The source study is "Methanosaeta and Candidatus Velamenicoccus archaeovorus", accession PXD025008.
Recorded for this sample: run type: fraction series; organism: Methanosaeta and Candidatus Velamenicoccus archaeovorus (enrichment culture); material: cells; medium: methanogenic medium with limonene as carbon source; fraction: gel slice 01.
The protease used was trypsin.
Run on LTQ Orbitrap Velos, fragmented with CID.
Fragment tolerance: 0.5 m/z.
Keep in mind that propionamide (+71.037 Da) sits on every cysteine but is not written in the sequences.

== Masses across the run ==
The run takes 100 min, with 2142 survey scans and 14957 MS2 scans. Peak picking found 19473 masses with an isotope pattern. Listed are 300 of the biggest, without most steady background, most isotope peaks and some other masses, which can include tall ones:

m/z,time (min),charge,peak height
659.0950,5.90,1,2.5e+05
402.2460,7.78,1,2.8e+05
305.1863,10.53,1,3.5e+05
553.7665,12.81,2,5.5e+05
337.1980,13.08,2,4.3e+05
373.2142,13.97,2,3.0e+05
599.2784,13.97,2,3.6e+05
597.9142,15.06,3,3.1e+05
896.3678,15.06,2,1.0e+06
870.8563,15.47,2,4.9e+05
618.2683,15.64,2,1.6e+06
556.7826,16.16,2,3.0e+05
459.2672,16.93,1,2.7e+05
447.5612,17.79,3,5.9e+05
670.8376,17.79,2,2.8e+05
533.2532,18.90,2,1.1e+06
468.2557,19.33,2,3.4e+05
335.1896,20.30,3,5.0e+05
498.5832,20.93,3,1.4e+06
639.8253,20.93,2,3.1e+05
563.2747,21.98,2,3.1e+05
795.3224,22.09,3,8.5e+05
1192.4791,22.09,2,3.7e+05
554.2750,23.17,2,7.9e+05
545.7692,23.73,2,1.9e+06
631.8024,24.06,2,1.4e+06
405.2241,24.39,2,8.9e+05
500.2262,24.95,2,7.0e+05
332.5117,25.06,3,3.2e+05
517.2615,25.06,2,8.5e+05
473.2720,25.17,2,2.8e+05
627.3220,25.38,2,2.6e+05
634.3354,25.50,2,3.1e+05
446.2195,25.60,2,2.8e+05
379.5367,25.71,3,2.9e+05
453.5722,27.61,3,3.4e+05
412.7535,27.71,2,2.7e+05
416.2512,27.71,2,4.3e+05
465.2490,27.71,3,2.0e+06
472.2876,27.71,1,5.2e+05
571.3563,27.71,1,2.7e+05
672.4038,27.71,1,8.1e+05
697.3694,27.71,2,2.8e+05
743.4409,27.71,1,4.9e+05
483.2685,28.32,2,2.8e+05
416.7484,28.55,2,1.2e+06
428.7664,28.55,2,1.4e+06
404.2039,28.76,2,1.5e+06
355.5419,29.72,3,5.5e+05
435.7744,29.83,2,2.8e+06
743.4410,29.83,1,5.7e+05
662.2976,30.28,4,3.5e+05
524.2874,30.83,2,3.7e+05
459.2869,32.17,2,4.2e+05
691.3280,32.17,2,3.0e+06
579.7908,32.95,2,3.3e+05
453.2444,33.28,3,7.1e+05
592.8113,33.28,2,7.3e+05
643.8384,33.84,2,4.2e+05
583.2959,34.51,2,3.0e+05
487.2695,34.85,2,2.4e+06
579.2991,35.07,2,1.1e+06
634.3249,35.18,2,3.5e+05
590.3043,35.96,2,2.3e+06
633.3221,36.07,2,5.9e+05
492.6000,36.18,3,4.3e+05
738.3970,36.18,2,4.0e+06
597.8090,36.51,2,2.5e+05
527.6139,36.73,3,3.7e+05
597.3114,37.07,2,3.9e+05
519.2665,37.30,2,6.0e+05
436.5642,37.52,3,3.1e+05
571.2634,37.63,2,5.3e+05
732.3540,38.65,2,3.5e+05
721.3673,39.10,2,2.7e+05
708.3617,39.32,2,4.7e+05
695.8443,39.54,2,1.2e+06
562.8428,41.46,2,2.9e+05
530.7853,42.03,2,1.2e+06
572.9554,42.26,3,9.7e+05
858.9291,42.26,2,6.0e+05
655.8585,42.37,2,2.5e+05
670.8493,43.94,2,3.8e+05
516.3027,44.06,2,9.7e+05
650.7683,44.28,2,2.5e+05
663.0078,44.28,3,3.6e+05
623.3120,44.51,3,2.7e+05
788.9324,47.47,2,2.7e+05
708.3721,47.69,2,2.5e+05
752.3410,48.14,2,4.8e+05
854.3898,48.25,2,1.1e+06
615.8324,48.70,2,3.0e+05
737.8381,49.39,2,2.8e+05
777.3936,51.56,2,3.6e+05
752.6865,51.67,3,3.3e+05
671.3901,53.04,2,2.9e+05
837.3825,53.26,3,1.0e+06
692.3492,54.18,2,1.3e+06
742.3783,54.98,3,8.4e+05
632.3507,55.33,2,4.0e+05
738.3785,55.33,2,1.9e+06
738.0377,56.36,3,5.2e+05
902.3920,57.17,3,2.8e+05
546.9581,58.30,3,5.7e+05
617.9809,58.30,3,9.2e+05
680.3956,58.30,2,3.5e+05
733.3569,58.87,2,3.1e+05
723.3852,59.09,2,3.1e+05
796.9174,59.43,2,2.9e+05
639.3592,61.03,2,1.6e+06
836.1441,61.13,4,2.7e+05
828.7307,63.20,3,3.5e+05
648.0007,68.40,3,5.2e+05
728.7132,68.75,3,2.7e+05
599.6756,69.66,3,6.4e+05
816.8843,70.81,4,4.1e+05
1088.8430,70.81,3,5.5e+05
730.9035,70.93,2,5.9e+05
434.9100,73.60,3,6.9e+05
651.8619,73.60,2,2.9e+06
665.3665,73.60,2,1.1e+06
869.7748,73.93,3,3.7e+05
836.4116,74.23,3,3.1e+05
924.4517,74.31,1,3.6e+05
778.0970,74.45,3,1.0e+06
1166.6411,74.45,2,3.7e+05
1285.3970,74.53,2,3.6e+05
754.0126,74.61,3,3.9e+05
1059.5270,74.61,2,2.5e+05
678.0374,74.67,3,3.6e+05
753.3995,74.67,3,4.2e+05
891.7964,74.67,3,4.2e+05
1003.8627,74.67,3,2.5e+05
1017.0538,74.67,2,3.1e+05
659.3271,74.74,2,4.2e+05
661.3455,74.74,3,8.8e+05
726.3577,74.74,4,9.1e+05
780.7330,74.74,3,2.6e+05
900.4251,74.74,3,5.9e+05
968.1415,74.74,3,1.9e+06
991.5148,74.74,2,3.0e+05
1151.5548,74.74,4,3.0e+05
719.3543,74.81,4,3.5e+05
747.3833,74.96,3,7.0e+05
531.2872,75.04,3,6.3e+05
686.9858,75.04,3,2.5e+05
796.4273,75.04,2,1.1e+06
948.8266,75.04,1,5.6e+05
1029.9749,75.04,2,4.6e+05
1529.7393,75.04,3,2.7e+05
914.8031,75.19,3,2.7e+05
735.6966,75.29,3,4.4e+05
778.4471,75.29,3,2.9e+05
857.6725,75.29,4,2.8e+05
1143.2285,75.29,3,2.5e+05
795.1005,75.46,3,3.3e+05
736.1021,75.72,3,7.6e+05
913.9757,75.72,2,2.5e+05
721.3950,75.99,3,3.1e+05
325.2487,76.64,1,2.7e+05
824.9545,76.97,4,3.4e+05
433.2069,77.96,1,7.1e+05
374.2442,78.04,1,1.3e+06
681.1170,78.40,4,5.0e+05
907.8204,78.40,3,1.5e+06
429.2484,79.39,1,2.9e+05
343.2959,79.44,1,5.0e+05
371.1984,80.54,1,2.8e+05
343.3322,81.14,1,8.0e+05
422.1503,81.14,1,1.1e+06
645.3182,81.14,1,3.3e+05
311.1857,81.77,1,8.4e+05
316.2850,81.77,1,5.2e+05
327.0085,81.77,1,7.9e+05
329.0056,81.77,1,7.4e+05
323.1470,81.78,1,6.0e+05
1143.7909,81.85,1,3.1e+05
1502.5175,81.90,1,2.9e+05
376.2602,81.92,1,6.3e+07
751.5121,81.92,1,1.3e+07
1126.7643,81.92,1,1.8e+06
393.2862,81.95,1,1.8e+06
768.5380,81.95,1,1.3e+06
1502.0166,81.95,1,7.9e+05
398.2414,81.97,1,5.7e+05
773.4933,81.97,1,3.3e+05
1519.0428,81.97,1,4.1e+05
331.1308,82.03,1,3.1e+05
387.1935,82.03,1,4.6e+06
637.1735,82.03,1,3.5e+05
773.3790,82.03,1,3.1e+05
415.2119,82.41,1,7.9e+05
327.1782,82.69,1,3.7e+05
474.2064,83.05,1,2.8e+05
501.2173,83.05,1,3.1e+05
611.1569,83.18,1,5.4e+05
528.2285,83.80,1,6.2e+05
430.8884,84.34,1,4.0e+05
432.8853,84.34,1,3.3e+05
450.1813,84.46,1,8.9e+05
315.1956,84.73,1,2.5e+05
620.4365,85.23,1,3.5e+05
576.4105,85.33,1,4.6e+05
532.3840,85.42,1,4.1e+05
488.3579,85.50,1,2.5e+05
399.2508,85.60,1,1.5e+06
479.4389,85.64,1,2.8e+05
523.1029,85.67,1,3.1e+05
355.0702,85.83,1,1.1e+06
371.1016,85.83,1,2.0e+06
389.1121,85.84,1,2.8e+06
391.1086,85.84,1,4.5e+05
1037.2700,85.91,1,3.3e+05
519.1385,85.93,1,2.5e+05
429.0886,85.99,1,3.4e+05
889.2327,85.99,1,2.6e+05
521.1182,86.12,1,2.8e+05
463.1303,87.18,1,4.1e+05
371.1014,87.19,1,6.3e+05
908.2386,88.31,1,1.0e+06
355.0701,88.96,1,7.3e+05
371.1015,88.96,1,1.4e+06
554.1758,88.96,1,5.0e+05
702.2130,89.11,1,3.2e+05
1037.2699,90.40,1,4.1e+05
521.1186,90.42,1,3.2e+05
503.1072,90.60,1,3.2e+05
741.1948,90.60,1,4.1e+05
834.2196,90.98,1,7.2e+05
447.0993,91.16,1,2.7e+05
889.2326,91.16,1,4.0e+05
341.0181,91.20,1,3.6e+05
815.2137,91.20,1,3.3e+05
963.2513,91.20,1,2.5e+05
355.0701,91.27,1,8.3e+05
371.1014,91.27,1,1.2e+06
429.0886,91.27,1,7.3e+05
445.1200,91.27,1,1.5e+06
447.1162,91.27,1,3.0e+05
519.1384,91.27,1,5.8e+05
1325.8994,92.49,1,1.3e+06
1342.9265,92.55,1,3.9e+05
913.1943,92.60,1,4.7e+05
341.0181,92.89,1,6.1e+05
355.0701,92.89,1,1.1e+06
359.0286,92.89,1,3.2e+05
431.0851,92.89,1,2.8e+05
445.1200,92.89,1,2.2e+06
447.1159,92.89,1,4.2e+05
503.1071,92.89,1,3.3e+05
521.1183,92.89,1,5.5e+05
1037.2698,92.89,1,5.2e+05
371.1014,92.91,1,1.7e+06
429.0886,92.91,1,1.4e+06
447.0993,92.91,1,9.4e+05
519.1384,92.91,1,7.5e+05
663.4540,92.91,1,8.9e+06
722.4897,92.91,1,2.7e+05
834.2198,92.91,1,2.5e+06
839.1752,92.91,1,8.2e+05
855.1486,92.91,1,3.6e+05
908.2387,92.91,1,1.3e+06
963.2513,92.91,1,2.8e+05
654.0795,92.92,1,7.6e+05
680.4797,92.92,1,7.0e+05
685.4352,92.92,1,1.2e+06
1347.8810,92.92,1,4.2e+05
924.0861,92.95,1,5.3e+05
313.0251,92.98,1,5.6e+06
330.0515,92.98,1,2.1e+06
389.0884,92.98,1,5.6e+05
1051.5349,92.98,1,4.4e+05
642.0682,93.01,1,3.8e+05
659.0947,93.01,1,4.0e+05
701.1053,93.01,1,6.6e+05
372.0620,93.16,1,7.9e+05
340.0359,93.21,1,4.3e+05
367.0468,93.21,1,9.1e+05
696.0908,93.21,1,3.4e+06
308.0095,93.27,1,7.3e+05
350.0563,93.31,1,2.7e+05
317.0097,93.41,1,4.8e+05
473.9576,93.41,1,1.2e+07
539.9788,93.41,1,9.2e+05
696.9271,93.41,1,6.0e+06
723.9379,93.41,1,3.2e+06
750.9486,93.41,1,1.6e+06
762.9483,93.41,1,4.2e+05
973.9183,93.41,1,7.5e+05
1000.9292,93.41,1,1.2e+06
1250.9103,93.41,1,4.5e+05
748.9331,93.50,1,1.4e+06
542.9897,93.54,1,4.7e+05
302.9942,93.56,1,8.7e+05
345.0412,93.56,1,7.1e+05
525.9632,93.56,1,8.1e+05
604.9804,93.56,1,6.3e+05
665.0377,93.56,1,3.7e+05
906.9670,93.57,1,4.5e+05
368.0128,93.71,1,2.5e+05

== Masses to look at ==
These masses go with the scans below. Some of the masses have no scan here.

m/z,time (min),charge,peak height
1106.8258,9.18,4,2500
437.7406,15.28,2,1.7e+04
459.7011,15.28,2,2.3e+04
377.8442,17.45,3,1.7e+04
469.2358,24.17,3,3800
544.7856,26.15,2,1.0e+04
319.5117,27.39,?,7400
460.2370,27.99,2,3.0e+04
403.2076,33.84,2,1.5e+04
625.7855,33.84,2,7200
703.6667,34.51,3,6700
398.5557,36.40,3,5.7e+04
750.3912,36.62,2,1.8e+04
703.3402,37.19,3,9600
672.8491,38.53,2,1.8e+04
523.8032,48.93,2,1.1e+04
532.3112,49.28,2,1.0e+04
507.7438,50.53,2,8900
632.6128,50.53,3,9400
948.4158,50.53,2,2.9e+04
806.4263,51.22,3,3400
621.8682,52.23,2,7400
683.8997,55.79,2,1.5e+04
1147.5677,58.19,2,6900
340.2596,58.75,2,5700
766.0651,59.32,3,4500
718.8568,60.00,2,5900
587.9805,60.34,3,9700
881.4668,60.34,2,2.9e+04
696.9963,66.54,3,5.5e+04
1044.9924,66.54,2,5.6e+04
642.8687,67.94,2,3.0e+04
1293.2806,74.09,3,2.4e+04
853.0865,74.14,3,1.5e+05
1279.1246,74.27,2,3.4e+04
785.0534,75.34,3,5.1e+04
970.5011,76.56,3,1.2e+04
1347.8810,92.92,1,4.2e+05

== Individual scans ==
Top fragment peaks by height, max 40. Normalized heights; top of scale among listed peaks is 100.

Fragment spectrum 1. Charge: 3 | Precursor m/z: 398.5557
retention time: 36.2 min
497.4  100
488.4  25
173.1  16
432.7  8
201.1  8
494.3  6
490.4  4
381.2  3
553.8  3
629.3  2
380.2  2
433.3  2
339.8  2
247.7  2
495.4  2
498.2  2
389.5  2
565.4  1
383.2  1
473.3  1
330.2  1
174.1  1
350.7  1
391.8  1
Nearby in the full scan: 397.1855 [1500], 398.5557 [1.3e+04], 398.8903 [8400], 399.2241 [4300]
Potential peptides:
1. SLEGELAPLHK 0.99
Ions assigned:
m/z 173.1: a2
m/z 201.1: b2
m/z 339.8: y6^2
m/z 380.2: y3-NH3
m/z 432.7: y8^2
m/z 488.4: y9-H2O^2
m/z 494.3: y4
m/z 495.4: y4 M+1
m/z 497.4: y9^2
m/z 553.8: y10^2
m/z 565.4: y5
m/z 629.3: b6

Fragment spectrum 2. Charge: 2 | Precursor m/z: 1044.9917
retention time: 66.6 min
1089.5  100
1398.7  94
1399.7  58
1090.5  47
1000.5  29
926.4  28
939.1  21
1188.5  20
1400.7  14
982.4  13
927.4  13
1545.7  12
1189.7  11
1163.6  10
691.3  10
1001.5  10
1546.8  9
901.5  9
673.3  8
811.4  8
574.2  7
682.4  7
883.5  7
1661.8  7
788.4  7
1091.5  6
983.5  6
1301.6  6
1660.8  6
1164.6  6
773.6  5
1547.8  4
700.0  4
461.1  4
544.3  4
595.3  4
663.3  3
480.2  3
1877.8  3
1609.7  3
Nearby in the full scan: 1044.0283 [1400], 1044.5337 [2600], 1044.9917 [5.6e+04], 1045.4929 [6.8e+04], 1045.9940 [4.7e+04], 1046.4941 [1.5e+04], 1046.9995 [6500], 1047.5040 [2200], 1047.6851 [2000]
Potential peptides:
1. IVSEDFPLVYDESDASFR 0.99
Ions assigned:
m/z 480.2: y4
m/z 544.3: b5
m/z 595.3: y5
m/z 663.3: a6
m/z 673.3: b6-H2O
m/z 682.4: y6
m/z 691.3: b6
m/z 700.0: y12^2
m/z 773.6: y13^2
m/z 788.4: b7
m/z 811.4: y7
m/z 883.5: b8-H2O
m/z 901.5: b8
m/z 926.4: y8
m/z 927.4: y8 M+1
m/z 939.1: y16^2
m/z 982.4: b9-H2O
m/z 983.5: b9-H2O M+1
m/z 1000.5: b9
m/z 1001.5: b9 M+1
m/z 1089.5: y9
m/z 1090.5: y9 M+1
m/z 1163.6: b10
m/z 1164.6: b10 M+1
m/z 1188.5: y10
m/z 1189.7: y10 M+1
m/z 1301.6: y11
m/z 1398.7: y12
m/z 1399.7: y12 M+1
m/z 1545.7: y13
m/z 1546.8: y13 M+1
m/z 1609.7: b14
m/z 1660.8: y14
m/z 1661.8: y14 M+1

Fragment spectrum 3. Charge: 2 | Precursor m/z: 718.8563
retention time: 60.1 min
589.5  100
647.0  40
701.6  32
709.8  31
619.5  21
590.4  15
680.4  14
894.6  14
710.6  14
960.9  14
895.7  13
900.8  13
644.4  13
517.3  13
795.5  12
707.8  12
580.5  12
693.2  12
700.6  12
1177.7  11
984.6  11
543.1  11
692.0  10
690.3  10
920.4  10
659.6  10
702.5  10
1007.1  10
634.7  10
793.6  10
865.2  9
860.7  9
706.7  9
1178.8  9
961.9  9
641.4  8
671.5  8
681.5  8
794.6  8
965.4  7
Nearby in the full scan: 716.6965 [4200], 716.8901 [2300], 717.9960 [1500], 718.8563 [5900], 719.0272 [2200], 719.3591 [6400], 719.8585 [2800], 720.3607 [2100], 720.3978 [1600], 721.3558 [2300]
Potential peptides:
1. GSDPDATLYWLAK 0.99
Ions assigned:
m/z 517.3: y4
m/z 543.1: b6
m/z 589.5: y10^2
m/z 644.4: b7
m/z 647.0: y11^2
m/z 680.4: y5
m/z 681.5: y5 M+1
m/z 709.8: precursor-H2O^2
m/z 793.6: y6
m/z 894.6: y7
m/z 920.4: b9
m/z 965.4: y8
m/z 1177.7: y10
m/z 1178.8: y10 M+1

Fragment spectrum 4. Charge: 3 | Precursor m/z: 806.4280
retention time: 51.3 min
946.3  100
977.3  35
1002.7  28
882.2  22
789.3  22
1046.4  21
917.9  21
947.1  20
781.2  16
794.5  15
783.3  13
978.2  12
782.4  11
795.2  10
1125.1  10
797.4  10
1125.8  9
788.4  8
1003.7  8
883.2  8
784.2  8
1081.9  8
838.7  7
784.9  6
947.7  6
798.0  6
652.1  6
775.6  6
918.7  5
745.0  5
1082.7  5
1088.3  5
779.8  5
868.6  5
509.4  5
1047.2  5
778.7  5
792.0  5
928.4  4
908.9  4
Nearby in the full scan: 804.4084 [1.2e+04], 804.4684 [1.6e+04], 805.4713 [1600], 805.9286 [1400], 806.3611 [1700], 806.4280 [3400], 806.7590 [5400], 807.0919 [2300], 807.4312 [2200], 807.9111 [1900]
Potential peptides:
1. APSASIGASDPALILYTSGSTGRPK 0.90
Ions assigned:
m/z 509.4: b6-H2O
m/z 781.2: y15^2
m/z 789.3: y8
m/z 838.7: y16^2
m/z 882.2: y17^2
m/z 917.9: y18^2
m/z 946.3: y19^2
m/z 1002.7: y20^2
m/z 1046.4: y21^2
m/z 1081.9: y22^2
m/z 1125.1: y23^2

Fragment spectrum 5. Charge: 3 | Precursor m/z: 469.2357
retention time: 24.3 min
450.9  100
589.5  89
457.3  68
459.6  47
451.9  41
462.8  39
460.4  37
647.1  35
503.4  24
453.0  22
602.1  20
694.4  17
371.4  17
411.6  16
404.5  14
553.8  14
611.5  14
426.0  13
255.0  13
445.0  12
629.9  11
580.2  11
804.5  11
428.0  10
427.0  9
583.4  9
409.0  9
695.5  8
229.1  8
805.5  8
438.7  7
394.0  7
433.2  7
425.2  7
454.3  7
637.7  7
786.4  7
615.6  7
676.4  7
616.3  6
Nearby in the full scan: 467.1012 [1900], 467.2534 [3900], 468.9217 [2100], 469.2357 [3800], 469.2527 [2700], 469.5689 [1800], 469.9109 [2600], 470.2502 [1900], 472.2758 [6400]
Potential peptides:
1. IDATTPPYDEKR 0.95
Ions assigned:
m/z 229.1: b2
m/z 404.5: y6^2
m/z 503.4: y8^2
m/z 553.8: y9^2
m/z 589.5: y10^2
m/z 616.3: b11^2
m/z 637.7: y11-H2O^2
m/z 647.1: y11^2

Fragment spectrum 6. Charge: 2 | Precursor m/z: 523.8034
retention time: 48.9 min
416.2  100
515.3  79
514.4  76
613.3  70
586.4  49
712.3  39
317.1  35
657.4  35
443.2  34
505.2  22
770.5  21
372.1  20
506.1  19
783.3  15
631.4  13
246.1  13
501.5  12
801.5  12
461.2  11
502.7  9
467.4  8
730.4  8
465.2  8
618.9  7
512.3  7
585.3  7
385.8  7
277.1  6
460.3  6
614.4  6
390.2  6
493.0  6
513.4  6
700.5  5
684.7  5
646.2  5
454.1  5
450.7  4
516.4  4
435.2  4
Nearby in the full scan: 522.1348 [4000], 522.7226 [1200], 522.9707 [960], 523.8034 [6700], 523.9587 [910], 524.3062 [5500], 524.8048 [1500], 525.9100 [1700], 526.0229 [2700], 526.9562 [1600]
Potential peptides:
1. EFLAAVVAAR 0.99
Ions assigned:
m/z 246.1: y2
m/z 277.1: b2
m/z 317.1: y3
m/z 372.1: b3-H2O
m/z 385.8: y8^2
m/z 390.2: b3
m/z 416.2: y4
m/z 443.2: b4-H2O
m/z 461.2: b4
m/z 515.3: y5
m/z 516.4: y5 M+1
m/z 586.4: y6
m/z 613.3: b6-H2O
m/z 614.4: b6-H2O M+1
m/z 631.4: b6
m/z 657.4: y7
m/z 730.4: b7
m/z 770.5: y8
m/z 801.5: b8

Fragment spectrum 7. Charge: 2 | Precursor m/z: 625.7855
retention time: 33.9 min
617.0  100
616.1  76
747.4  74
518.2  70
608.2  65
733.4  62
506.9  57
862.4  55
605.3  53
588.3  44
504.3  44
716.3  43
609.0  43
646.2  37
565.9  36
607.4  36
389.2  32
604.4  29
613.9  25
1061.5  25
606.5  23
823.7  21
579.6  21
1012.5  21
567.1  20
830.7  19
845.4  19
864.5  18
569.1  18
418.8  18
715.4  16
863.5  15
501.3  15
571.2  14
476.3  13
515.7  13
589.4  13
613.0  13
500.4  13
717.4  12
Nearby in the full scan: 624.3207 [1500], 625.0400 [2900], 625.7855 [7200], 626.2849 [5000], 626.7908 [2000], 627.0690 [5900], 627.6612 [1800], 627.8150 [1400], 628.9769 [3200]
Potential peptides:
1. FENLTGAEAQNG 0.99
Ions assigned:
m/z 389.2: y4
m/z 476.3: a4
m/z 504.3: b4
m/z 518.2: y5
m/z 588.3: b5-NH3
m/z 589.4: b5-NH3 M+1
m/z 605.3: b5
m/z 606.5: b5 M+1
m/z 617.0: precursor-H2O^2
m/z 646.2: y7
m/z 715.4: b7-H2O
m/z 716.3: b7-NH3
m/z 717.4: b7-NH3 M+1
m/z 733.4: b7
m/z 747.4: y8
m/z 845.4: b8-NH3
m/z 862.4: b8
m/z 863.5: b8 M+1
m/z 1061.5: b10

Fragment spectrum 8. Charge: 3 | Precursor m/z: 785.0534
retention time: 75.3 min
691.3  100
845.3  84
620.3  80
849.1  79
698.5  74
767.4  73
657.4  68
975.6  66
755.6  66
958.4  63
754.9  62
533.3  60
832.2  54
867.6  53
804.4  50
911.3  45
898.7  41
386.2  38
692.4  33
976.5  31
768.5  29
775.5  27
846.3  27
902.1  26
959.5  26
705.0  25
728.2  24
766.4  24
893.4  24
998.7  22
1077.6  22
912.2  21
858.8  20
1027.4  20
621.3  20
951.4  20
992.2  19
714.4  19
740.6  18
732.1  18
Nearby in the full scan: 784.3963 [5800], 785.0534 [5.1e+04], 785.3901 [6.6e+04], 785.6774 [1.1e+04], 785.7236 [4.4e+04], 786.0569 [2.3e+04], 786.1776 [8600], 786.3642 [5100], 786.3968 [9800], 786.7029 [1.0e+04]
Potential peptides:
1. ITDDLVGMLSGEGNFLASFPNR 0.99
Ions assigned:
m/z 386.2: y3
m/z 533.3: y4
m/z 620.3: y5
m/z 621.3: y5 M+1
m/z 657.4: b6
m/z 691.3: y6
m/z 692.4: y6 M+1
m/z 698.5: y13^2
m/z 714.4: b7
m/z 754.9: y14^2
m/z 766.4: b15-H2O^2
m/z 775.5: b15^2
m/z 804.4: y7
m/z 832.2: b16^2
m/z 845.3: b8
m/z 846.3: b8 M+1
m/z 849.1: y16^2
m/z 867.6: b17^2
m/z 898.7: y17^2
m/z 902.1: b18-H2O^2
m/z 911.3: b18^2
m/z 951.4: y8
m/z 958.4: b9
m/z 959.5: b9 M+1
m/z 975.6: b19-H2O^2

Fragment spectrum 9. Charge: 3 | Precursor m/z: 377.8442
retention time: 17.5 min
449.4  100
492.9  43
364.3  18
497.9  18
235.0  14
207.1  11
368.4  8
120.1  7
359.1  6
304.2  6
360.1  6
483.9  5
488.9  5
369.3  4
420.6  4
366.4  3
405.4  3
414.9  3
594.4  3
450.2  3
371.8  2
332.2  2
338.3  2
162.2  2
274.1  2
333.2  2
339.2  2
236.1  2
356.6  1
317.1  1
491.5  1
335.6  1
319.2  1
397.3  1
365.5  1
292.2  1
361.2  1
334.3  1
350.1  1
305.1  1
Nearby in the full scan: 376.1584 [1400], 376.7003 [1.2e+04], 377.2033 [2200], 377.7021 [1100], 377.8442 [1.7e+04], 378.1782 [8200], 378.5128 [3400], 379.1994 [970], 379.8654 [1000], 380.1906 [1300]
Potential peptides:
1. FSGIGGGHDER 0.99
Ions assigned:
m/z 207.1: a2
m/z 235.0: b2
m/z 304.2: y2
m/z 364.3: y7^2
m/z 405.4: b4
m/z 414.9: b9^2
m/z 449.4: y9^2
m/z 492.9: y10^2

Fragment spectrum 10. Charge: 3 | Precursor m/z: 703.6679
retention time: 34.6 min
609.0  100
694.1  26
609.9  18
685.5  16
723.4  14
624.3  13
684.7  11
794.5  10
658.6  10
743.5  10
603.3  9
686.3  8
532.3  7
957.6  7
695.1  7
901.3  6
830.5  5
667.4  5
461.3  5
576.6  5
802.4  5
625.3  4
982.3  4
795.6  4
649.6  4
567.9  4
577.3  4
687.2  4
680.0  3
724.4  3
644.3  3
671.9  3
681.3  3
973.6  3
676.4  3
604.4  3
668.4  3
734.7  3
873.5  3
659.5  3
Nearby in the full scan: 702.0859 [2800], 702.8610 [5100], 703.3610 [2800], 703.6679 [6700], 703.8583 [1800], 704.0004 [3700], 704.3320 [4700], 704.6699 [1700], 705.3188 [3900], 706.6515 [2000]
Potential peptides:
1. TTHQGLEAQGEYAVN[+0.9840]SQFK 0.55
2. TTHQGLEAQGEYAVNSQ[+0.9840]FK 0.25
3. something unlisted 0.20
Ions assigned, assuming the first:
m/z 624.3: y5
m/z 625.3: y5 M+1
m/z 658.6: b12^2
m/z 671.9: y12^2
m/z 694.1: b13^2
m/z 723.4: y6
m/z 724.4: y6 M+1
m/z 743.5: b14^2
m/z 794.5: y7
m/z 795.6: y7 M+1
m/z 957.6: y8
m/z 982.3: b18^2

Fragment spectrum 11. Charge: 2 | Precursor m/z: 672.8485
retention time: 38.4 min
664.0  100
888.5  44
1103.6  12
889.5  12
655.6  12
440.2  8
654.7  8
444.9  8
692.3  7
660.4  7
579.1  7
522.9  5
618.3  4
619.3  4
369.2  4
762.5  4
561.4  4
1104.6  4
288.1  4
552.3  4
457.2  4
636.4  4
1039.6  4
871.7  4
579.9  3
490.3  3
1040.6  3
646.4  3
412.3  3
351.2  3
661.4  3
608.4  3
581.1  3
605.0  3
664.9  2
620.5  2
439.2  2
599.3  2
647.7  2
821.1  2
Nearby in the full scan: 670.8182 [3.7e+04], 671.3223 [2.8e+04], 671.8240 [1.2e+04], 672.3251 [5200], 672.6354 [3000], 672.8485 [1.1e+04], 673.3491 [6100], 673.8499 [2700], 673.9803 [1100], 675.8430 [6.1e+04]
Potential peptides:
1. QLSGAPVMASDLR 0.99
Ions assigned:
m/z 288.1: y2
m/z 369.2: b4-NH3
m/z 439.2: b5-H2O
m/z 440.2: b5-NH3
m/z 444.9: y8^2
m/z 457.2: b5
m/z 490.3: y4
m/z 552.3: y11^2
m/z 561.4: y5
m/z 636.4: b7-NH3
m/z 664.0: precursor-H2O^2
m/z 692.3: y6
m/z 888.5: y8
m/z 889.5: y8 M+1
m/z 1039.6: b11-H2O
m/z 1103.6: y11
m/z 1104.6: y11 M+1

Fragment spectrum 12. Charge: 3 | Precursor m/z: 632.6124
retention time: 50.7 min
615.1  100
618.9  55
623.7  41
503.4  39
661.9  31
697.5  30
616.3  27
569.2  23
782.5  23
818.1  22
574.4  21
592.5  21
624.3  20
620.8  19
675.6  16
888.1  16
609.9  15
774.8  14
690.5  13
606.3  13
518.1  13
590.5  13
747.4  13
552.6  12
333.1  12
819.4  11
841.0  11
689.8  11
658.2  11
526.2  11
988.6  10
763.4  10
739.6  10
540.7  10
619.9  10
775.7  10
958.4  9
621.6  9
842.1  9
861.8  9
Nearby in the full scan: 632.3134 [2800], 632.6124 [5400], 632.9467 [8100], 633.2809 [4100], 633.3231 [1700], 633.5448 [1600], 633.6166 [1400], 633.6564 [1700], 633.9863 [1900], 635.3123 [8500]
Potential peptides:
1. SDAEDPDDISNYAGLASR 0.90
Ions assigned:
m/z 333.1: y3
m/z 503.4: y5
m/z 518.1: b5
m/z 526.2: y10^2
m/z 574.4: y6
m/z 615.1: b6
m/z 616.3: b6 M+1
m/z 661.9: b12^2
m/z 689.8: y13^2
m/z 697.5: b13^2
m/z 747.4: y14^2
m/z 782.5: b15^2
m/z 818.1: b16^2
m/z 861.8: b17^2
m/z 958.4: b9

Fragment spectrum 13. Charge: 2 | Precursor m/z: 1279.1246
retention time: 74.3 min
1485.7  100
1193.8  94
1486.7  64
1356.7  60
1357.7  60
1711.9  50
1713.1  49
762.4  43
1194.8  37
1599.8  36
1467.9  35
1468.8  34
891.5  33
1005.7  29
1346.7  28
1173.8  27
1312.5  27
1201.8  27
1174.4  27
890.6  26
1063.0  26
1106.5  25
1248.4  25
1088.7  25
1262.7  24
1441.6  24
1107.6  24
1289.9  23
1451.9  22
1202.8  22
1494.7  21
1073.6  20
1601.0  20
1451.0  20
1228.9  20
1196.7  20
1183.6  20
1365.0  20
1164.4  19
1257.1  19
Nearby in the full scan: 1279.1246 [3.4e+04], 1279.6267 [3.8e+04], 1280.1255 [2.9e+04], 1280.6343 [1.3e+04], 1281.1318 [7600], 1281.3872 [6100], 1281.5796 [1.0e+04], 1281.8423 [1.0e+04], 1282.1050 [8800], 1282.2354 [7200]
Potential peptides:
1. GYVNPDSLLLEYSTDGATWNTIK 0.90
Ions assigned:
m/z 762.4: y6
m/z 890.6: y8
m/z 1005.7: y9
m/z 1088.7: y10-H2O
m/z 1106.5: y10
m/z 1183.6: b11-H2O
m/z 1193.8: y11
m/z 1194.8: y11 M+1
m/z 1201.8: b11
m/z 1202.8: b11 M+1
m/z 1346.7: b12-H2O
m/z 1356.7: y12
m/z 1357.7: y12 M+1
m/z 1365.0: b12
m/z 1451.9: b13
m/z 1485.7: y13
m/z 1486.7: y13 M+1
m/z 1711.9: y15
m/z 1713.1: y15 M+1

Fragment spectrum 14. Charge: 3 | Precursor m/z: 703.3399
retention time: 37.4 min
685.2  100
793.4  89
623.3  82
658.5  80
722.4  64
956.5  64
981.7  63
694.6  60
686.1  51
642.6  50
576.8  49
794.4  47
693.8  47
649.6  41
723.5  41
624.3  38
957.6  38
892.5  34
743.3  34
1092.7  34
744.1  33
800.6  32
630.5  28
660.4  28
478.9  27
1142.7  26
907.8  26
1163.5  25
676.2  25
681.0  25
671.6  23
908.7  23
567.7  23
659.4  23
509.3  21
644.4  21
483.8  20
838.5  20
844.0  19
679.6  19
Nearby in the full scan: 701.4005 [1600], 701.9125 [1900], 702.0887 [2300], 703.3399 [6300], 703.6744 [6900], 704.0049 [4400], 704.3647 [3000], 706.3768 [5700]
Potential peptides:
1. TTHQGLEAQGEYAVNSQFK 0.99
Ions assigned:
m/z 478.9: y8^2
m/z 483.8: b9^2
m/z 509.3: y4
m/z 576.8: b11^2
m/z 623.3: y5
m/z 624.3: y5 M+1
m/z 658.5: b12^2
m/z 671.6: y12^2
m/z 693.8: b13^2
m/z 722.4: y6
m/z 743.3: b14^2
m/z 793.4: y7
m/z 794.4: y7 M+1
m/z 800.6: b15^2
m/z 838.5: b8
m/z 844.0: b16^2
m/z 907.8: b17^2
m/z 956.5: y8
m/z 957.6: y8 M+1
m/z 981.7: b18^2
m/z 1142.7: y10

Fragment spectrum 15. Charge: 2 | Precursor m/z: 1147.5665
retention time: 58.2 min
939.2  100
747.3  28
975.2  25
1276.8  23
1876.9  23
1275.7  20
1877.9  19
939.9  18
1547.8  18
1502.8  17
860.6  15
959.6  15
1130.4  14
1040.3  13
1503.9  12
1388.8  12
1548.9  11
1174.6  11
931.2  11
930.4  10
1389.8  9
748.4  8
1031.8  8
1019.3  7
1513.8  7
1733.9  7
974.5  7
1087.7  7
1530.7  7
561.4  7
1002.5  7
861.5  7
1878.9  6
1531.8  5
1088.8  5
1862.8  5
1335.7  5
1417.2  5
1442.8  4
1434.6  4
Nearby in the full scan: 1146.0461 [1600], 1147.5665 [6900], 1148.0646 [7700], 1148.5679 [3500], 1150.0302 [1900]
Potential peptides:
1. TNMAPNYNITSQVIWQTANK 0.99
Ions assigned:
m/z 561.4: y5
m/z 747.3: y6
m/z 748.4: y6 M+1
m/z 860.6: y7
m/z 861.5: y7 M+1
m/z 939.2: y16^2
m/z 959.6: y8
m/z 974.5: y17^2
m/z 1002.5: b9-NH3
m/z 1019.3: b9
m/z 1040.3: y18^2
m/z 1087.7: y9
m/z 1088.8: y9 M+1
m/z 1174.6: y10
m/z 1275.7: y11
m/z 1335.7: b12
m/z 1388.8: y12
m/z 1389.8: y12 M+1
m/z 1434.6: b13
m/z 1502.8: y13
m/z 1503.9: y13 M+1
m/z 1530.7: b14-NH3
m/z 1531.8: b14-NH3 M+1
m/z 1547.8: b14
m/z 1548.9: b14 M+1
m/z 1733.9: b15
m/z 1876.9: y16
m/z 1877.9: y16 M+1

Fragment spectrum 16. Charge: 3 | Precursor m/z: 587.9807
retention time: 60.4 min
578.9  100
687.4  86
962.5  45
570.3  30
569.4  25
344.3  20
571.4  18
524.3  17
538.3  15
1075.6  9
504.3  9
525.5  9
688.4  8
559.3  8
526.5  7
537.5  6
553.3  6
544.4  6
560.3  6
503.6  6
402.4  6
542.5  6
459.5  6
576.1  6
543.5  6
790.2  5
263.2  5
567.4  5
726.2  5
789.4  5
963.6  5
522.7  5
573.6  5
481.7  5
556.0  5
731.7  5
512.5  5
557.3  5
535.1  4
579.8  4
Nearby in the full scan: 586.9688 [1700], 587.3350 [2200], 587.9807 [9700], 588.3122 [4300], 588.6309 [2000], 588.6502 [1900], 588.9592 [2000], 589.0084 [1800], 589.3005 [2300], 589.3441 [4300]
Potential peptides:
1. LAVGYTLDEIPNDITK 0.90
Ions assigned:
m/z 344.3: y3-NH3 or y6^2
m/z 504.3: b5
m/z 522.7: y9^2
m/z 538.3: b10^2
m/z 570.3: y10-H2O^2
m/z 578.9: y10^2
m/z 687.4: y6
m/z 688.4: y6 M+1
m/z 789.4: y14^2
m/z 962.5: b9
m/z 963.6: b9 M+1
m/z 1075.6: b10

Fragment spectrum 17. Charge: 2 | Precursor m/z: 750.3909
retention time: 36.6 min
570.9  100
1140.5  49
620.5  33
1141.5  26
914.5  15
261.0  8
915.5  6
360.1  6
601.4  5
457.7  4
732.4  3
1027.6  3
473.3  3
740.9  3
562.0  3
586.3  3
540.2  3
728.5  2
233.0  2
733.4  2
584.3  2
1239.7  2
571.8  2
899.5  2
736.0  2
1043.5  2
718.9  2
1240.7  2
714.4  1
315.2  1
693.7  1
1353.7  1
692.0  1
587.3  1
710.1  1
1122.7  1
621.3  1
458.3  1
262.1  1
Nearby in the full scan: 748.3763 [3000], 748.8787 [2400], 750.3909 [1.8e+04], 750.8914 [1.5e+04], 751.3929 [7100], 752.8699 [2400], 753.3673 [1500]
Potential peptides:
1. IFVPEPTDQPTQK 0.99
Ions assigned:
m/z 233.0: a2
m/z 360.1: b3
m/z 457.7: y8^2
m/z 473.3: y4
m/z 562.0: y10-H2O^2
m/z 570.9: y10^2
m/z 584.3: y5-NH3
m/z 586.3: b5
m/z 587.3: b5 M+1
m/z 601.4: y5
m/z 620.5: y11^2
m/z 899.5: b8
m/z 914.5: y8
m/z 915.5: y8 M+1
m/z 1027.6: b9
m/z 1140.5: y10
m/z 1141.5: y10 M+1
m/z 1353.7: b12

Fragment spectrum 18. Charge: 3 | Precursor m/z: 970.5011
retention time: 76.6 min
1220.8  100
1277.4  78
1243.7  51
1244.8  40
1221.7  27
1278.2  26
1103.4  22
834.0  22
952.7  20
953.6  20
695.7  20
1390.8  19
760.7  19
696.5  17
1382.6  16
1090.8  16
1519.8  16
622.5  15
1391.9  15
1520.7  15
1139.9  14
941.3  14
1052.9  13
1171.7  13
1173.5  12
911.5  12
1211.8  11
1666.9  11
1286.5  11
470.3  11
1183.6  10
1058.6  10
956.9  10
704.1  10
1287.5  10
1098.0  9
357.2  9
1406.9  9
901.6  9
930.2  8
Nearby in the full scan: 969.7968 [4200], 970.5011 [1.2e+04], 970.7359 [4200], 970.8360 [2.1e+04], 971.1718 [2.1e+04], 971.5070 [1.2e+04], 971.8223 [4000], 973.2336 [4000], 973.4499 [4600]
Potential peptides:
1. DNLQSFTGDPLFAIFPSDEFVVIPLK 0.90
Ions assigned:
m/z 357.2: y3
m/z 470.3: y4
m/z 622.5: y11^2
m/z 704.1: b13^2
m/z 760.7: b14^2
m/z 834.0: b15^2
m/z 1052.9: y19^2
m/z 1058.6: b10-NH3
m/z 1103.4: y20^2
m/z 1243.7: y11
m/z 1244.8: y11 M+1
m/z 1277.4: b23^2
m/z 1382.6: b25^2
m/z 1390.8: y12
m/z 1391.9: y12 M+1
m/z 1406.9: b13
m/z 1519.8: b14
m/z 1520.7: b14 M+1
m/z 1666.9: b15

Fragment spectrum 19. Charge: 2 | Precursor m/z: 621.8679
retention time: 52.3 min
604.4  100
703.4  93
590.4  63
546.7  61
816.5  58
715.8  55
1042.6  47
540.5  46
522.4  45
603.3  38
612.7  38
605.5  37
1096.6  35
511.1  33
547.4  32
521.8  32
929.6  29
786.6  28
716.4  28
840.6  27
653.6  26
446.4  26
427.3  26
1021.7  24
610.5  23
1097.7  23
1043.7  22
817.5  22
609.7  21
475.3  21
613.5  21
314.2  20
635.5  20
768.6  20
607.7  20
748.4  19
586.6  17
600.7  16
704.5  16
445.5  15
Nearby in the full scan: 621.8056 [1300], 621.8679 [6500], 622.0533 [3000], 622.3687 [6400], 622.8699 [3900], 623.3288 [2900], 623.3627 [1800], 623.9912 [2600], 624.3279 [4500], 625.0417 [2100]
Potential peptides:
1. TVILLIDEAQK 0.99
Ions assigned:
m/z 314.2: b3
m/z 427.3: b4
m/z 475.3: y4
m/z 521.8: y9^2
m/z 540.5: b5
m/z 590.4: y5
m/z 612.7: precursor-H2O^2
m/z 635.5: b6-H2O
m/z 653.6: b6
m/z 703.4: y6
m/z 704.5: y6 M+1
m/z 768.6: b7
m/z 816.5: y7
m/z 817.5: y7 M+1
m/z 929.6: y8
m/z 1042.6: y9
m/z 1043.7: y9 M+1
m/z 1096.6: b10
m/z 1097.7: b10 M+1

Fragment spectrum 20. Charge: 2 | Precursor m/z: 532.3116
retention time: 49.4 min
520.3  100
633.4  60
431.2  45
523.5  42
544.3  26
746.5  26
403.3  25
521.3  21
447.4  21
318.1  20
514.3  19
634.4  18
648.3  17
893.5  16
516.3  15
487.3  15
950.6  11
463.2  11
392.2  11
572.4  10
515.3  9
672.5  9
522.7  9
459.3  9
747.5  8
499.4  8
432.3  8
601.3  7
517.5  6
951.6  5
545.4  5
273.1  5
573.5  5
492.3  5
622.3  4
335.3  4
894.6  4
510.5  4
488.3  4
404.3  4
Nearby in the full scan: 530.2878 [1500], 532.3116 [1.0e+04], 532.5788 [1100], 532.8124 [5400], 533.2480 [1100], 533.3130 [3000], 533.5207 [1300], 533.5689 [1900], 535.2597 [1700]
Potential peptides:
1. IGFLLGAGTSK 0.99
Ions assigned:
m/z 318.1: b3 or y3-NH3
m/z 335.3: y3
m/z 392.2: y4
m/z 403.3: a4
m/z 431.2: b4
m/z 432.3: b4 M+1
m/z 447.4: y9^2
m/z 463.2: y5
m/z 516.3: a5
m/z 520.3: y6
m/z 521.3: y6 M+1
m/z 523.5: precursor-H2O^2
m/z 544.3: b5
m/z 545.4: b5 M+1
m/z 601.3: b6
m/z 633.4: y7
m/z 634.4: y7 M+1
m/z 672.5: b7
m/z 746.5: y8
m/z 747.5: y8 M+1
m/z 893.5: y9
m/z 894.6: y9 M+1
m/z 950.6: y10
m/z 951.6: y10 M+1

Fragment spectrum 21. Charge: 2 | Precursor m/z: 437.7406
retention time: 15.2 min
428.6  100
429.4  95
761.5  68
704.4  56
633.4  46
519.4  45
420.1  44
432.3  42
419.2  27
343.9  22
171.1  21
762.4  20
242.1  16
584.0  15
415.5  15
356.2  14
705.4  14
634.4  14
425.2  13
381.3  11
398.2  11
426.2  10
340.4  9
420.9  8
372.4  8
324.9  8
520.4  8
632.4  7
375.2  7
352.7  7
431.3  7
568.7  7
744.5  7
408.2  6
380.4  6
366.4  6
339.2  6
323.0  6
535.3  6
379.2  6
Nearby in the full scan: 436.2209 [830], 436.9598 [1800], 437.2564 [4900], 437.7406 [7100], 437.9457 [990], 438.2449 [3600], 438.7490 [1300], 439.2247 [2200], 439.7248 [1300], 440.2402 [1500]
Potential peptides:
1. IGANSGSLR 0.99
Ions assigned:
m/z 171.1: b2
m/z 242.1: b3
m/z 339.2: b4-NH3
m/z 343.9: y7-H2O^2
m/z 352.7: y7^2
m/z 356.2: b4
m/z 375.2: y3
m/z 381.3: y8^2
m/z 425.2: b5-H2O
m/z 428.6: precursor-H2O^2
m/z 432.3: y4
m/z 519.4: y5
m/z 520.4: y5 M+1
m/z 633.4: y6
m/z 634.4: y6 M+1
m/z 704.4: y7
m/z 705.4: y7 M+1
m/z 744.5: y8-NH3
m/z 761.5: y8
m/z 762.4: y8 M+1

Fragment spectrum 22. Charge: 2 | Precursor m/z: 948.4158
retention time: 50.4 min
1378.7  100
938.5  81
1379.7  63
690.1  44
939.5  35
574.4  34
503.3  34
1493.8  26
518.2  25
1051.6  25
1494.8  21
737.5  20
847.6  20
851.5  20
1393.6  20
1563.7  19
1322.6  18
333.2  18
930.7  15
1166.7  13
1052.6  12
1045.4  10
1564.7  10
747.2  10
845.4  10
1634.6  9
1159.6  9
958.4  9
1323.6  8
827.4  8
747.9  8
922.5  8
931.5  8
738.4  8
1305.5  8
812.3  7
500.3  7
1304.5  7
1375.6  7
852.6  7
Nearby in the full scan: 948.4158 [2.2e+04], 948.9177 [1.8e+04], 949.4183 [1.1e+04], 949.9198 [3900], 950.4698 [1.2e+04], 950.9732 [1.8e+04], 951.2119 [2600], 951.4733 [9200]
Same neutral mass as scan 12, at another charge and at about the same time. Recurring here: that scan's b5, b9, y3, y5, y6 and y13^2.
Potential peptides:
1. SDAEDPDDISNYAGLASR 0.99
Ions assigned:
m/z 333.2: y3
m/z 500.3: b5-H2O
m/z 503.3: y5
m/z 518.2: b5
m/z 574.4: y6
m/z 690.1: y13^2
m/z 737.5: y7
m/z 738.4: y7 M+1
m/z 812.3: y15^2
m/z 827.4: b8-H2O
m/z 845.4: b8
m/z 847.6: y16^2
m/z 851.5: y8
m/z 852.6: y8 M+1
m/z 938.5: y9
m/z 958.4: b9
m/z 1045.4: b10
m/z 1051.6: y10
m/z 1052.6: y10 M+1
m/z 1159.6: b11
m/z 1166.7: y11
m/z 1304.5: b12-H2O
m/z 1305.5: b12-NH3
m/z 1322.6: b12
m/z 1323.6: b12 M+1
m/z 1375.6: b13-H2O
m/z 1378.7: y13
m/z 1379.7: y13 M+1
m/z 1393.6: b13
m/z 1493.8: y14
m/z 1494.8: y14 M+1
m/z 1563.7: b15
m/z 1564.7: b15 M+1
m/z 1634.6: b16

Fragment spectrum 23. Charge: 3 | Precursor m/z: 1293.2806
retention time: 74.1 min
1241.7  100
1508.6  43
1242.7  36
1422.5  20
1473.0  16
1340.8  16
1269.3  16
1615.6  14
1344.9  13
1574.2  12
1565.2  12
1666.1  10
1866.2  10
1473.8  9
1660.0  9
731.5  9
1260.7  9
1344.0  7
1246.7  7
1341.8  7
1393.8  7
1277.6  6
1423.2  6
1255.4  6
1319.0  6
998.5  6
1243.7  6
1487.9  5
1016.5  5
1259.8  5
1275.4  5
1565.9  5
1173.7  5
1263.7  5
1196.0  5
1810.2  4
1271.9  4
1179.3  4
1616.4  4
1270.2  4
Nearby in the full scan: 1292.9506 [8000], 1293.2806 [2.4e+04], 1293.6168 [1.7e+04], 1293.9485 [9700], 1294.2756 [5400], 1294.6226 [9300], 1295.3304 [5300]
Potential peptides:
1. DGSTWTTIATGVSN[+0.9840]ENKYYDWM[+15.9949]VPQDAVGDSVLIK 0.65
2. DGSTWTTIATGVSNEN[+0.9840]KYYDWM[+15.9949]VPQDAVGDSVLIK 0.20
3. DGSTWTTIATGVSNENKYYDWM[+15.9949]VPQDAVGDSVLIK picked at isotope +1 0.05
Ions assigned, assuming the first:
m/z 731.5: y7
m/z 998.5: y10-H2O
m/z 1179.3: y20^2
m/z 1196.0: b21^2
m/z 1241.7: y12
m/z 1242.7: y12 M+1
m/z 1260.7: b22-H2O^2
m/z 1269.3: b22^2
m/z 1277.6: b13
m/z 1319.0: b23^2
m/z 1340.8: y13
m/z 1341.8: y13 M+1
m/z 1344.9: y23^2
m/z 1422.5: y25^2 or b25-H2O^2
m/z 1473.0: y26^2
m/z 1487.9: y14
m/z 1508.6: y27^2
m/z 1565.2: y28^2 or b28-H2O^2
m/z 1574.2: b28^2
m/z 1615.6: y29^2
m/z 1660.0: b30^2
m/z 1666.1: y30^2
m/z 1866.2: b34^2

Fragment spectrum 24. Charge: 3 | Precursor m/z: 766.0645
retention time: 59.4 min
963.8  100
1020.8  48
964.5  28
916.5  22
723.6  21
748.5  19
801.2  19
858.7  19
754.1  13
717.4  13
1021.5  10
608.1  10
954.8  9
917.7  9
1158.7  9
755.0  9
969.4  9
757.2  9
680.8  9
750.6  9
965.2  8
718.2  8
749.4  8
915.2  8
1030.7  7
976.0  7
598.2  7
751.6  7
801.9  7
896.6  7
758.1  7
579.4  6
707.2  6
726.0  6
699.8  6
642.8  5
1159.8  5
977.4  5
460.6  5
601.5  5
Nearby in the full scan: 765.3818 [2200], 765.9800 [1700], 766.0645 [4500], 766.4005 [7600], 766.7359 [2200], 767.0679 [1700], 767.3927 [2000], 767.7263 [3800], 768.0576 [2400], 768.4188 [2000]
Potential peptides:
1. GAQNPLDTTAIHPESYLIVEK 0.99
Ions assigned:
m/z 601.5: y5
m/z 608.1: y10^2
m/z 642.8: y17^3
m/z 680.8: y18^3
m/z 699.8: y12^2
m/z 723.6: b14^2 or y19^3
m/z 750.6: y13^2
m/z 801.2: y14^2
m/z 858.7: y15^2
m/z 915.2: y16^2
m/z 963.8: y17^2
m/z 969.4: b10
m/z 1020.8: y18^2

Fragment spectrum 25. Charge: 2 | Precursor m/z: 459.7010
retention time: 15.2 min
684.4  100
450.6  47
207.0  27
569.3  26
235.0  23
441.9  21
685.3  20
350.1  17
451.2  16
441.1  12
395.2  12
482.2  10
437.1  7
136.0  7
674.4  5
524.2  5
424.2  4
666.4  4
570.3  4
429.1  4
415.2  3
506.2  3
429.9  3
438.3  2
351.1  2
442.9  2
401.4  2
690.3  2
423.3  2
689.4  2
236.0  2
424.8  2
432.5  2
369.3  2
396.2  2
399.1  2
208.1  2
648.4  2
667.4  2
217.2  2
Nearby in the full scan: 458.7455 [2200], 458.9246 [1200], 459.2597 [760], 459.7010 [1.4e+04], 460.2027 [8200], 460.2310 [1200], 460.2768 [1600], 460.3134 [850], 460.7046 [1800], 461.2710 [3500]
Potential peptides:
1. AYDSSGYR 0.99
Ions assigned:
m/z 136.0: Y immonium
m/z 207.0: a2
m/z 235.0: b2
m/z 350.1: b3
m/z 351.1: b3 M+1
m/z 395.2: y3
m/z 396.2: y3 M+1
m/z 424.2: y7^2
m/z 437.1: b4
m/z 438.3: b4 M+1
m/z 450.6: precursor-H2O^2
m/z 482.2: y4
m/z 506.2: b5-H2O
m/z 524.2: b5
m/z 569.3: y5
m/z 570.3: y5 M+1
m/z 666.4: y6-H2O
m/z 667.4: y6-H2O M+1
m/z 684.4: y6
m/z 685.3: y6 M+1

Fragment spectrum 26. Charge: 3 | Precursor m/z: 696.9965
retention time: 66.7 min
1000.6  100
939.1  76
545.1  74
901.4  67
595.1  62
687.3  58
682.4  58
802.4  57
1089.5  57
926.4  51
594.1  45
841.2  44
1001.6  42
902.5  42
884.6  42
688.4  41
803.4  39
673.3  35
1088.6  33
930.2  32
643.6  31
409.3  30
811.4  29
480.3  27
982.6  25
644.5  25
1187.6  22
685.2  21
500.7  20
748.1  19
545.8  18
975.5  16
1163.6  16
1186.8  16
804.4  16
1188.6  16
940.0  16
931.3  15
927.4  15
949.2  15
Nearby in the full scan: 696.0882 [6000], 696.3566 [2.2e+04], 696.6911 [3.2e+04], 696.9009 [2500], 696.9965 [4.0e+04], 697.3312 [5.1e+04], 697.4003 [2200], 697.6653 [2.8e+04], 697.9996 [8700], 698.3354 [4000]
Same neutral mass as scan 2, in a different charge state and at about the same time. The peaks in common include scan 2's b9, b10, y4, y6, y7, y8, y9 and y16^2.
Potential peptides:
1. IVSEDFPLVYDESDASFR 0.99
Ions assigned:
m/z 409.3: y3
m/z 480.3: y4
m/z 500.7: b9^2
m/z 545.1: y9^2
m/z 595.1: y10^2
m/z 682.4: y6
m/z 748.1: b13^2
m/z 811.4: y7
m/z 841.2: b15^2
m/z 884.6: b16^2
m/z 901.4: b8
m/z 902.5: b8 M+1
m/z 926.4: y8
m/z 927.4: y8 M+1
m/z 939.1: y16^2
m/z 949.2: b17-H2O^2
m/z 982.6: b9-H2O
m/z 1000.6: b9
m/z 1001.6: b9 M+1
m/z 1089.5: y9
m/z 1163.6: b10

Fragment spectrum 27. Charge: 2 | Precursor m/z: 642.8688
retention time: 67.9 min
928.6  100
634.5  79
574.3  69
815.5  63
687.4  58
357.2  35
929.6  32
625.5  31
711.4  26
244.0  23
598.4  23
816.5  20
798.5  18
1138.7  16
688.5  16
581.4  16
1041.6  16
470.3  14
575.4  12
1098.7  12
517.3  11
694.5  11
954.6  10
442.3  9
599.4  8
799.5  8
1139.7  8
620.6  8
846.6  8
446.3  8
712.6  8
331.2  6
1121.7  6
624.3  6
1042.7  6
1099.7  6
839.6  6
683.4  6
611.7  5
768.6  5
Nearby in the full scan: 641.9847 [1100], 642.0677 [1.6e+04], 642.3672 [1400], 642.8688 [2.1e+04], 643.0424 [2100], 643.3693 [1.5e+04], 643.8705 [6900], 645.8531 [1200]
Potential peptides:
1. WGILQLGADAIK 0.75
2. WGLLQLGADAIK 0.25
Ions assigned, assuming the first:
m/z 244.0: b2
m/z 331.2: y3
m/z 357.2: b3
m/z 442.3: a4
m/z 446.3: y4
m/z 470.3: b4
m/z 517.3: y5
m/z 574.3: y6
m/z 575.4: y6 M+1
m/z 581.4: b5-NH3
m/z 598.4: b5
m/z 599.4: b5 M+1
m/z 683.4: a6
m/z 687.4: y7
m/z 688.5: y7 M+1
m/z 694.5: b6-NH3
m/z 711.4: b6
m/z 712.6: b6 M+1
m/z 768.6: b7
m/z 798.5: y8-NH3
m/z 799.5: y8-NH3 M+1
m/z 815.5: y8
m/z 816.5: y8 M+1
m/z 839.6: b8
m/z 928.6: y9
m/z 929.6: y9 M+1
m/z 954.6: b9
m/z 1041.6: y10
m/z 1042.7: y10 M+1
m/z 1098.7: y11
m/z 1099.7: y11 M+1
m/z 1121.7: b11-NH3
m/z 1138.7: b11
m/z 1139.7: b11 M+1

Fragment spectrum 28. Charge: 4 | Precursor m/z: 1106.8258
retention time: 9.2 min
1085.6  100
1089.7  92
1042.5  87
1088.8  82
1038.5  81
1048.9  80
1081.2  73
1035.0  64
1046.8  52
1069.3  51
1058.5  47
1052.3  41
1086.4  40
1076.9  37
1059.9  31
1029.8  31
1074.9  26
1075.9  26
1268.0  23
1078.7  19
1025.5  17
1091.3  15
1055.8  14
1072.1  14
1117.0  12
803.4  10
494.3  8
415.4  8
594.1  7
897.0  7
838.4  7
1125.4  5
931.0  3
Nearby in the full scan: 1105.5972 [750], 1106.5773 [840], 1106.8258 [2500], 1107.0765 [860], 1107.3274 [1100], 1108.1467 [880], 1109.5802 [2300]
Potential peptides: not identified

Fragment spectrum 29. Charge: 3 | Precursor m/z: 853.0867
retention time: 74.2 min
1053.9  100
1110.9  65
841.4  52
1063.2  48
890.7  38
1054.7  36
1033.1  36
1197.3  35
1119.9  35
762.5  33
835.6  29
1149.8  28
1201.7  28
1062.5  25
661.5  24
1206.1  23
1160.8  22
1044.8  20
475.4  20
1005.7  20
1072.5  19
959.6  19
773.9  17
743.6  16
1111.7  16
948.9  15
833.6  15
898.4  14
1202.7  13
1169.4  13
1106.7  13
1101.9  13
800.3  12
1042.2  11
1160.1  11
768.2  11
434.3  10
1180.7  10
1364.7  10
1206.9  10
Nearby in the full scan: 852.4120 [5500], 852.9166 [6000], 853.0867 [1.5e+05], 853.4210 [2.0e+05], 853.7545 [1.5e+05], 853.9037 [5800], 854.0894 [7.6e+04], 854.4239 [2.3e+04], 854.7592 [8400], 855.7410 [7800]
Same neutral mass as scan 13, in a different charge state and at about the same time. The peaks in common include scan 13's b11, b12, y6, y8, y9 and y10.
Potential peptides:
1. GYVNPDSLLLEYSTDGATWNTIK 0.99
Ions assigned:
m/z 434.3: b4
m/z 475.4: y4
m/z 661.5: y5
m/z 743.6: y13^2
m/z 762.5: y6
m/z 768.2: b14-H2O^2
m/z 800.3: y14^2
m/z 833.6: y7
m/z 890.7: y8
m/z 898.4: b17^2
m/z 948.9: b18^2
m/z 959.6: b9
m/z 1005.7: y9
m/z 1033.1: b19-H2O^2
m/z 1042.2: b19^2
m/z 1053.9: y19-H2O^2
m/z 1062.5: y19^2
m/z 1106.7: y10
m/z 1110.9: y20-H2O^2
m/z 1119.9: y20^2
m/z 1149.8: b21^2
m/z 1169.4: y21^2
m/z 1197.3: b22-H2O^2
m/z 1201.7: b11
m/z 1202.7: b11 M+1
m/z 1206.1: b22^2
m/z 1364.7: b12

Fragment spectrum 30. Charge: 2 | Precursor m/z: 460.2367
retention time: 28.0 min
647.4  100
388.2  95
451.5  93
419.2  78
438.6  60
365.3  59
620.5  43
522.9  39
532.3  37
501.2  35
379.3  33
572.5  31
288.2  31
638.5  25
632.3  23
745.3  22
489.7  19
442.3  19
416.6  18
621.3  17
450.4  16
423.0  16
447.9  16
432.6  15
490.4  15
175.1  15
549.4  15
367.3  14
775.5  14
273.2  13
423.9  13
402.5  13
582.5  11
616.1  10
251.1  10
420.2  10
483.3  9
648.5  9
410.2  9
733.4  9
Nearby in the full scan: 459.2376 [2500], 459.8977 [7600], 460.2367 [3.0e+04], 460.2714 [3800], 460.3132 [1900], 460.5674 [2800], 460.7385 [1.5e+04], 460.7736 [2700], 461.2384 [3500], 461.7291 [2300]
Potential peptides:
1. SGQDLMIR 0.99
Ions assigned:
m/z 175.1: y1
m/z 273.2: b3
m/z 288.2: y2
m/z 388.2: b4
m/z 416.6: y7^2
m/z 419.2: y3
m/z 420.2: y3 M+1
m/z 451.5: precursor-H2O^2
m/z 483.3: b5-H2O
m/z 501.2: b5
m/z 532.3: y4
m/z 632.3: b6
m/z 647.4: y5
m/z 648.5: y5 M+1
m/z 745.3: b7
m/z 775.5: y6

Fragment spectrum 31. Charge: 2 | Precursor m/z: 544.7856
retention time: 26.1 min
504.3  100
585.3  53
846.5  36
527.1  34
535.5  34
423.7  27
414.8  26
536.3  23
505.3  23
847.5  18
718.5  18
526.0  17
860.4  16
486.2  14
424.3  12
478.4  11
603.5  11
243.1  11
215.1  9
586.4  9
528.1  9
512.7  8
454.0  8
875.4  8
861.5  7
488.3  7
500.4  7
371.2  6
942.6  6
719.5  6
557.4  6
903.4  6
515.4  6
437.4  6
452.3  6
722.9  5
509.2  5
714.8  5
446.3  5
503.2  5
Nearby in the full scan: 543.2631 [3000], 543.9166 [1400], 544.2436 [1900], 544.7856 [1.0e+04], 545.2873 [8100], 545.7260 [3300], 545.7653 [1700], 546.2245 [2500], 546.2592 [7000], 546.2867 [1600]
Potential peptides:
1. LEQDVPLM[+15.9949]K 0.99
Ions assigned:
m/z 215.1: a2
m/z 243.1: b2
m/z 371.2: b3
m/z 414.8: y7-H2O^2
m/z 423.7: y7^2
m/z 486.2: b4
m/z 488.3: y8^2
m/z 504.3: y4
m/z 505.3: y4 M+1
m/z 535.5: precursor-H2O^2
m/z 585.3: b5
m/z 603.5: y5
m/z 718.5: y6
m/z 719.5: y6 M+1
m/z 846.5: y7
m/z 847.5: y7 M+1
m/z 942.6: b8

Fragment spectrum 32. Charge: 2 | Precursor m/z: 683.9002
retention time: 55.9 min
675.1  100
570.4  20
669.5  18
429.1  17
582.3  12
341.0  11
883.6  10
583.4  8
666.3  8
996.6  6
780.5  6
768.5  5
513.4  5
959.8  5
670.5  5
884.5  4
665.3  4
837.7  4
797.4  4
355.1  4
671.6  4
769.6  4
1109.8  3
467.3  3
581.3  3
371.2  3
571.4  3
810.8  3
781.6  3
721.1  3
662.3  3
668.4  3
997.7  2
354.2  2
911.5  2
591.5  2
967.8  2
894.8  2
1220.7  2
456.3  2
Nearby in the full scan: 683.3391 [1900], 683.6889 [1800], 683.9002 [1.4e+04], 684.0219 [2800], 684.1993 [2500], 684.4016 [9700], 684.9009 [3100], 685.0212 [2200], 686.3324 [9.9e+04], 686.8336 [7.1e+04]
Potential peptides:
1. QEIIDVVGGPVLK 0.99
Ions assigned:
m/z 354.2: b3-NH3
m/z 371.2: b3
m/z 467.3: b4-NH3
m/z 513.4: y5
m/z 570.4: y6
m/z 581.3: b5-H2O
m/z 582.3: b5-NH3
m/z 669.5: y7
m/z 675.1: precursor-H2O^2
m/z 768.5: y8
m/z 780.5: b7-NH3
m/z 781.6: b7-NH3 M+1
m/z 797.4: b7
m/z 883.6: y9
m/z 884.5: y9 M+1
m/z 911.5: b9
m/z 996.6: y10
m/z 997.7: y10 M+1
m/z 1109.8: y11

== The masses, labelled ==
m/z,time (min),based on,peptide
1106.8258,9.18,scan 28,unlabelled
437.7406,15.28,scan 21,IGANSGSLR
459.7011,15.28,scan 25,AYDSSGYR
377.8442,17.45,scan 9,FSGIGGGHDER
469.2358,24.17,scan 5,IDATTPPYDEKR
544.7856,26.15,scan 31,LEQDVPLM[+15.9949]K
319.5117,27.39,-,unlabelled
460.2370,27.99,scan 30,SGQDLMIR
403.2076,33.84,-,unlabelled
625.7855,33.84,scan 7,FENLTGAEAQNG
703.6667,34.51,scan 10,TTHQGLEAQGEYAVN[+0.9840]SQFK (uncertain)
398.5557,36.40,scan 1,SLEGELAPLHK
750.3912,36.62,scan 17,IFVPEPTDQPTQK
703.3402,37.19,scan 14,TTHQGLEAQGEYAVNSQFK
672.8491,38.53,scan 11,QLSGAPVMASDLR
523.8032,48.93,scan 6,EFLAAVVAAR
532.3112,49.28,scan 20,IGFLLGAGTSK
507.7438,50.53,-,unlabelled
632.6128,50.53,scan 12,SDAEDPDDISNYAGLASR
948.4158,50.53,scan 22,SDAEDPDDISNYAGLASR
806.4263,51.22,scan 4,APSASIGASDPALILYTSGSTGRPK
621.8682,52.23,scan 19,TVILLIDEAQK
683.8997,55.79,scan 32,QEIIDVVGGPVLK
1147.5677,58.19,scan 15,TNMAPNYNITSQVIWQTANK
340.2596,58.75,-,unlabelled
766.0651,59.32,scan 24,GAQNPLDTTAIHPESYLIVEK
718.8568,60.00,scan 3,GSDPDATLYWLAK
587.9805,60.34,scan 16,LAVGYTLDEIPNDITK
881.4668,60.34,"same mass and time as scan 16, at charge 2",LAVGYTLDEIPNDITK
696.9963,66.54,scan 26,IVSEDFPLVYDESDASFR
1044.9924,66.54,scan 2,IVSEDFPLVYDESDASFR
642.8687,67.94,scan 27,WGILQLGADAIK (I or L uncertain)
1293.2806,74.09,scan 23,DGSTWTTIATGVSN[+0.9840]ENKYYDWM[+15.9949]VPQDAVGDSVLIK (modification uncertain)
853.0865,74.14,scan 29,GYVNPDSLLLEYSTDGATWNTIK
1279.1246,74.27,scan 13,GYVNPDSLLLEYSTDGATWNTIK
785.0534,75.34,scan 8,ITDDLVGMLSGEGNFLASFPNR
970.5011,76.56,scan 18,DNLQSFTGDPLFAIFPSDEFVVIPLK
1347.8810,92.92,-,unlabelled